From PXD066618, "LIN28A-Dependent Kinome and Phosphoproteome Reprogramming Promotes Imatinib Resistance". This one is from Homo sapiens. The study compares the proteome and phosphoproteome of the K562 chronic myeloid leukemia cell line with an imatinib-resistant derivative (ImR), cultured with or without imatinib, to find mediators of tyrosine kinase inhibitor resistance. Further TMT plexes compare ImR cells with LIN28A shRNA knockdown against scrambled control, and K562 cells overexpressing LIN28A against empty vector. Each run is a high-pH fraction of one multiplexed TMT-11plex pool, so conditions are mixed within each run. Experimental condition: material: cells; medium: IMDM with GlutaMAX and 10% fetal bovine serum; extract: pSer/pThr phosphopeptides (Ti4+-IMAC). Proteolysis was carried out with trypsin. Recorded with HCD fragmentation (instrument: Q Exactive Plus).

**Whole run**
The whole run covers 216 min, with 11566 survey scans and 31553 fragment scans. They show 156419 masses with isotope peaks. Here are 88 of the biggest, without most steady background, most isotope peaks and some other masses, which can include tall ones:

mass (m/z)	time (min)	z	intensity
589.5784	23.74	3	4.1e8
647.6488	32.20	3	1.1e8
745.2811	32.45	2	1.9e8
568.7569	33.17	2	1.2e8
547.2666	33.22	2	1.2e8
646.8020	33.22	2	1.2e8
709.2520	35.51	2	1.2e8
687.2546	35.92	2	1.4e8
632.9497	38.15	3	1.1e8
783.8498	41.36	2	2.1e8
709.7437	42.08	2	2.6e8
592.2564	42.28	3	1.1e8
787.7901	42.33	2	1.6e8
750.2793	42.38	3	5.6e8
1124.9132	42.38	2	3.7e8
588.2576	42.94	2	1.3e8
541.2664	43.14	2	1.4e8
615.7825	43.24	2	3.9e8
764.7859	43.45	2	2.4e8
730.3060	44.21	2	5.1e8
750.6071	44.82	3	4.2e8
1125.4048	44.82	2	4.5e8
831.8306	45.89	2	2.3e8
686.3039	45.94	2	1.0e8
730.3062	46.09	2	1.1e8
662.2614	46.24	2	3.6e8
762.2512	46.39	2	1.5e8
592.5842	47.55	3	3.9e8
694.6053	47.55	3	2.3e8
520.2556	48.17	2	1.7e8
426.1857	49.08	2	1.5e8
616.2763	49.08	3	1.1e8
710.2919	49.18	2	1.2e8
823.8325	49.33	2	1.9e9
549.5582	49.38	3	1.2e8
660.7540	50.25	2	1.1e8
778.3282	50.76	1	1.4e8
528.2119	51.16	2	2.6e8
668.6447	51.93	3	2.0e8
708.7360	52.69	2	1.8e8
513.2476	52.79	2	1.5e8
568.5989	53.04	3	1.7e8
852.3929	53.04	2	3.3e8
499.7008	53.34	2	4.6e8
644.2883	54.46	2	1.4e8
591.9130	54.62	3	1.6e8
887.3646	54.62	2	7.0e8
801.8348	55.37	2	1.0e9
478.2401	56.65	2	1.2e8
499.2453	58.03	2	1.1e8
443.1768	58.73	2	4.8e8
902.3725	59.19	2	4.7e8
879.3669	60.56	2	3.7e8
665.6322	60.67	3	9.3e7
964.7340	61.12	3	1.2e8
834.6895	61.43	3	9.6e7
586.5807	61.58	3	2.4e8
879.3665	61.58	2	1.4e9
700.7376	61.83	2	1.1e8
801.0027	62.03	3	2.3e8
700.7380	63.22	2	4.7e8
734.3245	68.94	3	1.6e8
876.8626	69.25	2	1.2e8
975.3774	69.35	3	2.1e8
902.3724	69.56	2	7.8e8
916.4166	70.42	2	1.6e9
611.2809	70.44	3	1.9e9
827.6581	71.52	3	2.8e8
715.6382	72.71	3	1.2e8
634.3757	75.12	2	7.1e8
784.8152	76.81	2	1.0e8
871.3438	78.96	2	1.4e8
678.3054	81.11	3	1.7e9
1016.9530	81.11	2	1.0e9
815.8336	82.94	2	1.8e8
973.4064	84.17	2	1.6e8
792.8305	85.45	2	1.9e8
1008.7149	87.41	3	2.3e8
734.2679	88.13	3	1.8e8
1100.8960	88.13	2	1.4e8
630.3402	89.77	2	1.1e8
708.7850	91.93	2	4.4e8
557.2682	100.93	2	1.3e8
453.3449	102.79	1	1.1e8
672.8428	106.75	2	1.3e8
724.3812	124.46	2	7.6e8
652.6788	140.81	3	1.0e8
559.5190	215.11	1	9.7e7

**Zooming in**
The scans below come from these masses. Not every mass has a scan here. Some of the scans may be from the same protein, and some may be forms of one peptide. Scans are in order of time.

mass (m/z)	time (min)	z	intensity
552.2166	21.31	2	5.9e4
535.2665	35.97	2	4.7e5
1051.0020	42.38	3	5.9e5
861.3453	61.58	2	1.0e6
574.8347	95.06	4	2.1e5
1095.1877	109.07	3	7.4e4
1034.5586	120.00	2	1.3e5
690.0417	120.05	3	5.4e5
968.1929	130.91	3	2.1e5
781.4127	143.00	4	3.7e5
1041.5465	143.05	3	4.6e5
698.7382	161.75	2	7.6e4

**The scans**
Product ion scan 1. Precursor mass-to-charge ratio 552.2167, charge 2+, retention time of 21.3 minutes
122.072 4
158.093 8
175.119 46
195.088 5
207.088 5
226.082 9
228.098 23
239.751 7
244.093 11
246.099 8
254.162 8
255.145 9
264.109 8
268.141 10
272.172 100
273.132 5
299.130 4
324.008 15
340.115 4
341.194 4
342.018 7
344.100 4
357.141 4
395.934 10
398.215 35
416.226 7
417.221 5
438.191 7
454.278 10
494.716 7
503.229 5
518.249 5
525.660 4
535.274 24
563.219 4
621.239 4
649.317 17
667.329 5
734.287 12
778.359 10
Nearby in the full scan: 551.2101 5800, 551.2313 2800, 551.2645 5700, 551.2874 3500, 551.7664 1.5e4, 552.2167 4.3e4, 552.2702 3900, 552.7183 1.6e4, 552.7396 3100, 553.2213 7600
Proposed peptides:
* (+42.01)-ANENHGS(+79.97)PR, high
Source protein: mRNA (2'-O-methyladenosine-N(6)-)-methyltransferase (PCIF1, Q9H4Z3)
Assigned peaks:
y1-NH3+ 158.093
y1+ 175.119
internal HG 195.088
internal NE-H2O 226.082
b2+ 228.098
internal NE 244.093
y2-H2O+ 254.162
y2-NH3+ 255.145
y5-H3PO4++ 268.141
y2+ 272.172
b3-NH3+ 340.115
y3-H3PO4+ 341.194
b3+ 357.141
y4-H3PO4+ 398.215
p-H3PO4++ 503.229
y5-H3PO4+ 535.274
y6-H3PO4+ 649.317
b7-H3PO4+ 734.287
y7-H3PO4+ 778.359

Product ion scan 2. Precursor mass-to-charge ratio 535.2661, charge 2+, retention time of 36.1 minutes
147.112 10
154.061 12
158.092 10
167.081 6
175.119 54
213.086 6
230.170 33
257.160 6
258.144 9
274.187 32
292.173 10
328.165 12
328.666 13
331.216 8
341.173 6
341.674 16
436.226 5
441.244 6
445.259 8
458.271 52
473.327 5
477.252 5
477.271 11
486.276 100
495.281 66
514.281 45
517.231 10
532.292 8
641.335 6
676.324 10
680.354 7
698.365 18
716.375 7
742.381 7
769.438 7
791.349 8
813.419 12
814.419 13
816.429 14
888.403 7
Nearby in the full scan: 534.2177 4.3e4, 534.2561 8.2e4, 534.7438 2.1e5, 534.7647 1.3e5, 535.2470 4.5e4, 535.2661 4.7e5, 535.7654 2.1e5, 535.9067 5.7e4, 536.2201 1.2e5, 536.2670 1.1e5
Proposed peptides:
* (+229.16)-TGGS(+79.97)PSVR, medium
Source protein: Msx2-interacting protein (SPEN, Q96T58), if the peptide is right
Assigned peaks:
y1-NH3+ 158.092
y1+ 175.119
cleaved tag 230.170
y2-NH3+ 257.160
y2+ 274.187
b1+ 331.216
y4-NH3+ 441.244
b3+ 445.259
y4+ 458.271
p-H3PO4++ 486.276
b4-H3PO4+ 514.281
y7-H3PO4+ 641.335
b6-H3PO4+ 698.365

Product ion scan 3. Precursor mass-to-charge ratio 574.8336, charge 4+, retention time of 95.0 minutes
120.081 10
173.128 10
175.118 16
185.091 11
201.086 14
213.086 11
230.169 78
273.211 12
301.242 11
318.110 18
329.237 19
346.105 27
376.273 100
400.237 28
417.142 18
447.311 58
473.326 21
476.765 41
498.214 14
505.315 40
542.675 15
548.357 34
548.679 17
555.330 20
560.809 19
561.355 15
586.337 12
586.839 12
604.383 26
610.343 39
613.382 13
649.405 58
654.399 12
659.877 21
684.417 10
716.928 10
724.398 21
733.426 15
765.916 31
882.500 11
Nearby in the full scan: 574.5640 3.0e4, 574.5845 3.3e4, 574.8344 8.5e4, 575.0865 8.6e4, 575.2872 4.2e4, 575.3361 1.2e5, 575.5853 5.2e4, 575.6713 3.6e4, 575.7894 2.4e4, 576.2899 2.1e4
Proposed peptides:
* (+229.16)-TS(+79.97)PK(+229.16)PAVVETVTTAK(+229.16), medium
* (+229.16)-T(+79.97)SPK(+229.16)PAVVETVTTAK(+229.16), very low
Source protein: Methionine--tRNA ligase, cytoplasmic (MARS1, P56192)
Assigned peaks for the leading candidate:
cleaved tag 230.169
y1+ 376.273
b2-H3PO4+ 400.237
y2+ 447.311
b4++ 476.765
b2+ 498.214
y3+ 548.357
b6++ 560.809
b7-H3PO4++ 561.355
b7++ 610.343
y4+ 649.405
b8++ 659.877
b9++ 724.398
b10-H2O++ 765.916

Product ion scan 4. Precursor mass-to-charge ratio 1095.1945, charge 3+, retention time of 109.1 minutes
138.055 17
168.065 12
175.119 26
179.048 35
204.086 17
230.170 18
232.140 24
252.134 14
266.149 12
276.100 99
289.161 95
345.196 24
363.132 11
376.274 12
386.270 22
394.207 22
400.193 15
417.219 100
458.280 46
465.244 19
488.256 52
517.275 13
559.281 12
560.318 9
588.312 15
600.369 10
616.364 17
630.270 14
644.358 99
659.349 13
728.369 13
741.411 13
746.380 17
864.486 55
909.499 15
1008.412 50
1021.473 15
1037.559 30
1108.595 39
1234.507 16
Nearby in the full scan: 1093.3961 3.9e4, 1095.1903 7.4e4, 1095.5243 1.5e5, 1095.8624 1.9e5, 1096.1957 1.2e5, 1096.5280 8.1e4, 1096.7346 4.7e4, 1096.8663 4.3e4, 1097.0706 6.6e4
Proposed peptides:
* (+229.16)-DIWPPAQAPTSSQELAGAPEPQGSC(+47.98)AQGGR, very low
Source protein: RNA polymerase II subunit A C-terminal domain phosphatase (CTDP1, Q9Y5B0), if the peptide is right
Assigned peaks:
y1+ 175.119
cleaved tag 230.170
y2+ 232.140
internal PPA 266.149
y3+ 289.161
b1+ 345.196
internal PPAQ 394.207
y4-NH3+ 400.193
y4+ 417.219
b2+ 458.280
internal PPAQA 465.244
y5+ 488.256
a3+ 616.364
internal PTSSQE 630.270
b3+ 644.358
b4+ 741.411
b6+ 909.499
y10+ 1008.412
b7+ 1037.559
b8+ 1108.595
y12+ 1234.507

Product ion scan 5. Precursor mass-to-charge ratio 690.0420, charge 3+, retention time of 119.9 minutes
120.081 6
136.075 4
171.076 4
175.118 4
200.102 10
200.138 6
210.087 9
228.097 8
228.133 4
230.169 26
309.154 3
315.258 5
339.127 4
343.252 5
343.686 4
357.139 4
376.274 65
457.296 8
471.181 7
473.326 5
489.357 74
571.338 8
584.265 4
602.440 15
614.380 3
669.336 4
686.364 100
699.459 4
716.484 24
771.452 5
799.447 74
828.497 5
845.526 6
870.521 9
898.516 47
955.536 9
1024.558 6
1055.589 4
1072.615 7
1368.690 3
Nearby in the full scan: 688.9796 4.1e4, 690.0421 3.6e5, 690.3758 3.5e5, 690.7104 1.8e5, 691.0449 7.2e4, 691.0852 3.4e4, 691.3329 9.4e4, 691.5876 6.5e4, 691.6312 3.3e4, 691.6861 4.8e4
Proposed peptides:
* (+229.16)-LNNDLVGS(+79.97)TENLLK(+229.16), fairly high
* (+229.16)-LNNDLVGST(+79.97)ENLLK(+229.16), very low
Source protein: Macoilin (MACO1, Q8N5G2)
Assigned peaks for the leading candidate:
internal NL-CO 200.138
internal NL 228.133
cleaved tag 230.169
a1+ 315.258
b1+ 343.252
y1+ 376.274
b2+ 457.296
y2+ 489.357
b3+ 571.338
y3+ 602.440
b4-NH3+ 669.336
b4+ 686.364
y4-NH3+ 699.459
y4+ 716.484
a5+ 771.452
b5+ 799.447
y5-NH3+ 828.497
y5+ 845.526
a6+ 870.521
b6+ 898.516
b7+ 955.536
b8-H3PO4+ 1024.558
y8-H3PO4+ 1072.615
b11-H3PO4+ 1368.690

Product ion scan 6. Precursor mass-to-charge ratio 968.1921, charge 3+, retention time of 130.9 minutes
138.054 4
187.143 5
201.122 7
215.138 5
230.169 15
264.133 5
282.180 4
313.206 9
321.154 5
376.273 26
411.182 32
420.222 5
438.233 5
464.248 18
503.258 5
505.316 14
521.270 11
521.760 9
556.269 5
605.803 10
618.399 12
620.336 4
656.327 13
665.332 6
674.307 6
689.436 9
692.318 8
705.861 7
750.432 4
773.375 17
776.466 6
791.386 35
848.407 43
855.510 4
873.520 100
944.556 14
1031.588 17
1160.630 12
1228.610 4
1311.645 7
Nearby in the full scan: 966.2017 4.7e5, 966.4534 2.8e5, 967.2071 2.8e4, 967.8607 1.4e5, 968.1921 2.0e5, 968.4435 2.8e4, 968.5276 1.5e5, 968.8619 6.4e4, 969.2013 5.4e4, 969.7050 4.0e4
Proposed peptides:
* (+229.16)-T(+79.97)PPSVGPPSVTVVTLESAPSALEK(+229.16) isolated at M+1, high
Source protein: Msx2-interacting protein (SPEN, Q96T58)
Assigned peaks:
internal TL-CO 187.143
internal VT 201.122
internal TL 215.138
cleaved tag 230.169
y1+ 376.273
b1+ 411.182
internal PPSVG 438.233
y2+ 505.316
y3+ 618.399
b4-H2O+ 674.307
y4+ 689.436
b4+ 692.318
b6-H3PO4+ 750.432
b5-H2O+ 773.375
y5+ 776.466
b5+ 791.386
b6+ 848.407
y6-H2O+ 855.510
y6+ 873.520
y7+ 944.556
y8+ 1031.588
y9+ 1160.630
b10+ 1228.610
b11-H2O+ 1311.645

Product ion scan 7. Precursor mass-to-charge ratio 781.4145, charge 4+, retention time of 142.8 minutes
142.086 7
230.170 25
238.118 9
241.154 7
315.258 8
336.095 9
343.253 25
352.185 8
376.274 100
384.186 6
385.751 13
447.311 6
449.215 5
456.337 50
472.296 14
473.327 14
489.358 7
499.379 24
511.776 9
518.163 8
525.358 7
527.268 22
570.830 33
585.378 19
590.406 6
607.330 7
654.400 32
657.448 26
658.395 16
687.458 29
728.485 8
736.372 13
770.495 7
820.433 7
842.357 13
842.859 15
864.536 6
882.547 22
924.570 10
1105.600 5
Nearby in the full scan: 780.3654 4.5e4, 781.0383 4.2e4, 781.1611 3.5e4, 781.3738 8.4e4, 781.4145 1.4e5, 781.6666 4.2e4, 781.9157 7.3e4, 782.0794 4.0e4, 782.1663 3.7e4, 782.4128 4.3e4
Proposed peptides:
* (+229.16)-IEIPVTPTGQSVPSS(+79.97)PSIPGT(+79.97)PTLK(+229.16) isolated at M+1, low
* (+229.16)-IEIPVTPTGQSVPSSPS(+79.97)IPGT(+79.97)PTLK(+229.16) isolated at M+1, very low
* (+229.16)-IEIPVTPTGQSVPS(+79.97)SPSIPGT(+79.97)PTLK(+229.16) isolated at M+1, very low
* (+229.16)-IEIPVTPTGQS(+79.97)VPSSPSIPGT(+79.97)PTLK(+229.16) isolated at M+1, very low
Source protein: mRNA (2'-O-methyladenosine-N(6)-)-methyltransferase (PCIF1, Q9H4Z3)
Assigned peaks for the leading candidate:
cleaved tag 230.170
a1+ 315.258
internal PGT(+79.97) 336.095
b1+ 343.253
y1+ 376.274
internal PTGQ 384.186
y5-H3PO4++ 385.751
b2+ 472.296
y2+ 489.358
y7++ 511.776
b3+ 585.378
y3+ 590.406
y4+ 687.458
y5-H3PO4+ 770.495
b6-H2O+ 864.536
b6+ 882.547
y7-H3PO4+ 924.570

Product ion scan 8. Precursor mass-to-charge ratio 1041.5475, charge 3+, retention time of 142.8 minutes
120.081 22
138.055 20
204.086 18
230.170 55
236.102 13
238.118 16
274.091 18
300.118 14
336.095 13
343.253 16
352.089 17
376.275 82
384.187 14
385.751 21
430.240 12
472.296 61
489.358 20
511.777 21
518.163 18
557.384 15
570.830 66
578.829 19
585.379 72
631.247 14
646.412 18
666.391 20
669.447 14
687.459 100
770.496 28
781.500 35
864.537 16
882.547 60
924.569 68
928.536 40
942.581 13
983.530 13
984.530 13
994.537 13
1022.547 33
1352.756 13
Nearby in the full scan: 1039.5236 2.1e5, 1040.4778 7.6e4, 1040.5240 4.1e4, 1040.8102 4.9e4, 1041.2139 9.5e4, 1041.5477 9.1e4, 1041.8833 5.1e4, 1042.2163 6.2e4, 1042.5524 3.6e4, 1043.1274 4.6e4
Proposed peptides:
* (+229.16)-IEIPVTPTGQSVPSS(+79.97)PSIPGT(+79.97)PTLK(+229.16) isolated at M+1, low
* (+229.16)-IEIPVTPTGQSVPS(+79.97)SPSIPGT(+79.97)PTLK(+229.16) isolated at M+1, very low
* (+229.16)-IEIPVTPTGQSVPSSPS(+79.97)IPGT(+79.97)PTLK(+229.16) isolated at M+1, very low
Source protein: mRNA (2'-O-methyladenosine-N(6)-)-methyltransferase (PCIF1, Q9H4Z3)
Assigned peaks for the leading candidate:
cleaved tag 230.170
internal PGT(+79.97) 336.095
b1+ 343.253
internal PSS(+79.97) 352.089
y1+ 376.275
internal PTGQ 384.187
y5-H3PO4++ 385.751
b2+ 472.296
y2+ 489.358
y7++ 511.777
a3+ 557.384
b3+ 585.379
y4-H2O+ 669.447
y4+ 687.459
y5-H3PO4+ 770.496
b5+ 781.500
b6-H2O+ 864.537
b6+ 882.547
y7-H3PO4+ 924.569
y7+ 1022.547
b11+ 1352.756

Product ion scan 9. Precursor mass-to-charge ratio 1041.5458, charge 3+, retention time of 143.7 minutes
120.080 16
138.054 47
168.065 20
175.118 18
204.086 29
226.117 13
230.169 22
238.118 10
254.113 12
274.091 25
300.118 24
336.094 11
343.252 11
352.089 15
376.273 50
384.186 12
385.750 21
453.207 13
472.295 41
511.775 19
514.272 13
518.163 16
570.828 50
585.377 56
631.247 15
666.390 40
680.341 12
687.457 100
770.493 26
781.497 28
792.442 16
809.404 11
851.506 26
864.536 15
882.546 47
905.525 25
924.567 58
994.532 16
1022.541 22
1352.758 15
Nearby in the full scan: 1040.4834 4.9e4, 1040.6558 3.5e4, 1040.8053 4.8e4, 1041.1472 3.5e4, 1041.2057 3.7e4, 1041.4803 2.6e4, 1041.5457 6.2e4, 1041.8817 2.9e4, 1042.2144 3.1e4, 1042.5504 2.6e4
Proposed peptides:
* (+229.16)-IEIPVTPTGQSVPSS(+79.97)PSIPGT(+79.97)PTLK(+229.16) isolated at M+1, low
* (+229.16)-IEIPVTPTGQSVPS(+79.97)SPSIPGT(+79.97)PTLK(+229.16) isolated at M+1, very low
* (+229.16)-IEIPVTPTGQSVPSSPS(+79.97)IPGT(+79.97)PTLK(+229.16) isolated at M+1, very low
Source protein: mRNA (2'-O-methyladenosine-N(6)-)-methyltransferase (PCIF1, Q9H4Z3)
Assigned peaks for the leading candidate:
cleaved tag 230.169
internal PGT(+79.97) 336.094
b1+ 343.252
internal PSS(+79.97) 352.089
y1+ 376.273
internal PTGQ 384.186
y5-H3PO4++ 385.750
b2+ 472.295
y7++ 511.775
b3+ 585.377
y4+ 687.457
y5-H3PO4+ 770.493
b5+ 781.497
b6-H2O+ 864.536
b6+ 882.546
y7-H3PO4+ 924.567
y7+ 1022.541
b11+ 1352.758

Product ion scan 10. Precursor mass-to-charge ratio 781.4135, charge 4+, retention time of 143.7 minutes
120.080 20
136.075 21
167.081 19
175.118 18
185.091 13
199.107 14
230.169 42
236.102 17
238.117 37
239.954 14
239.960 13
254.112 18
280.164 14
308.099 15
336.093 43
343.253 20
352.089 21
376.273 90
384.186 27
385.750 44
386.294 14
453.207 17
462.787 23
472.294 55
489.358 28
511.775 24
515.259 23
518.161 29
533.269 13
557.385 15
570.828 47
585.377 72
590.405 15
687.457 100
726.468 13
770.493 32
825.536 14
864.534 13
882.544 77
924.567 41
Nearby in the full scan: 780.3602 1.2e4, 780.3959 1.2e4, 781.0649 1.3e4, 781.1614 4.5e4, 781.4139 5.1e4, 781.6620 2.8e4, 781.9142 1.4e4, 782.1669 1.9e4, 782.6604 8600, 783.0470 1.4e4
Proposed peptides:
* (+229.16)-IEIPVTPTGQSVPSS(+79.97)PSIPGT(+79.97)PTLK(+229.16) isolated at M+1, low
* (+229.16)-IEIPVTPTGQS(+79.97)VPSSPSIPGT(+79.97)PTLK(+229.16) isolated at M+1, very low
* (+229.16)-IEIPVTPTGQSVPSSPS(+79.97)IPGT(+79.97)PTLK(+229.16) isolated at M+1, very low
* (+229.16)-IEIPVTPTGQSVPS(+79.97)SPSIPGT(+79.97)PTLK(+229.16) isolated at M+1, very low
Source protein: mRNA (2'-O-methyladenosine-N(6)-)-methyltransferase (PCIF1, Q9H4Z3), if the peptide is right
Assigned peaks for the leading candidate:
internal PS-H2O 167.081
internal PS 185.091
internal TP 199.107
cleaved tag 230.169
internal PGT(+79.97) 336.093
b1+ 343.253
internal PSS(+79.97) 352.089
y1+ 376.273
internal PTGQ 384.186
y5-H3PO4++ 385.750
y7-H3PO4++ 462.787
b2+ 472.294
y2+ 489.358
y7++ 511.775
a3+ 557.385
b3+ 585.377
y3+ 590.405
y4+ 687.457
y5-H3PO4+ 770.493
b6-H2O+ 864.534
b6+ 882.544
y7-H3PO4+ 924.567

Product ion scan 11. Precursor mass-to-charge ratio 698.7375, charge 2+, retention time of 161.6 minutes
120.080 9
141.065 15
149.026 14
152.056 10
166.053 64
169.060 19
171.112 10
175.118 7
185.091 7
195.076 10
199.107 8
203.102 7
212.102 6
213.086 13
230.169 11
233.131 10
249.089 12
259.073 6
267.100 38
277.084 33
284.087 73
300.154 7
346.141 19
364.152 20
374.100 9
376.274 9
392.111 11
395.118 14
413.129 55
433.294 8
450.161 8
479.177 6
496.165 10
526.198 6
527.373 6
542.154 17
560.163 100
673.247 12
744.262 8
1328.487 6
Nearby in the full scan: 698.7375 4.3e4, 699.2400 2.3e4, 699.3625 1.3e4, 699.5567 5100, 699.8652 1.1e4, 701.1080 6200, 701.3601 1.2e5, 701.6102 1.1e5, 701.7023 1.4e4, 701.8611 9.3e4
Proposed peptides: unassigned

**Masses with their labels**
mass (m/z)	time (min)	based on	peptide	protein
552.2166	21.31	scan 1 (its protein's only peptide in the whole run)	(+42.01)-ANENHGS(+79.97)PR	PCIF1 (rests on one peptide)
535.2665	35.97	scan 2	(+229.16)-TGGS(+79.97)PSVR (uncertain)	SPEN, if the peptide is right
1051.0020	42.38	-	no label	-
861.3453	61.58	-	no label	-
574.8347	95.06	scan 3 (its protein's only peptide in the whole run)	(+229.16)-TS(+79.97)PK(+229.16)PAVVETVTTAK(+229.16) (site uncertain)	MARS1 (rests on one peptide)
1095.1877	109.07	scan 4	(+229.16)-DIWPPAQAPTSSQELAGAPEPQGSC(+47.98)AQGGR (only a guess)	CTDP1, if the peptide is right
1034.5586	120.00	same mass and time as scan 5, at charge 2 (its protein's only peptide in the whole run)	(+229.16)-LNNDLVGS(+79.97)TENLLK(+229.16) (site uncertain)	MACO1 (rests on one peptide)
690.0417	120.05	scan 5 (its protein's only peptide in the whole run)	(+229.16)-LNNDLVGS(+79.97)TENLLK(+229.16) (site uncertain)	MACO1 (rests on one peptide)
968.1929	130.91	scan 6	(+229.16)-T(+79.97)PPSVGPPSVTVVTLESAPSALEK(+229.16) isolated at M+1	SPEN
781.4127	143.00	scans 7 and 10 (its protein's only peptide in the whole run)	(+229.16)-IEIPVTPTGQSVPSS(+79.97)PSIPGT(+79.97)PTLK(+229.16) isolated at M+1 (site uncertain)	PCIF1 (rests on one peptide)
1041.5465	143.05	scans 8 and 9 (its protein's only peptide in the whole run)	(+229.16)-IEIPVTPTGQSVPSS(+79.97)PSIPGT(+79.97)PTLK(+229.16) isolated at M+1 (site uncertain)	PCIF1 (rests on one peptide)
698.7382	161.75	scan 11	no label	-

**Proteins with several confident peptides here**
- Scans 1, 7, 8 and 9: 2 peptides of mRNA (2'-O-methyladenosine-N(6)-)-methyltransferase (PCIF1, Q9H4Z3). These scans cover residues 2-10 and 130-154 of its 704 residues. Scan 10 may belong here too.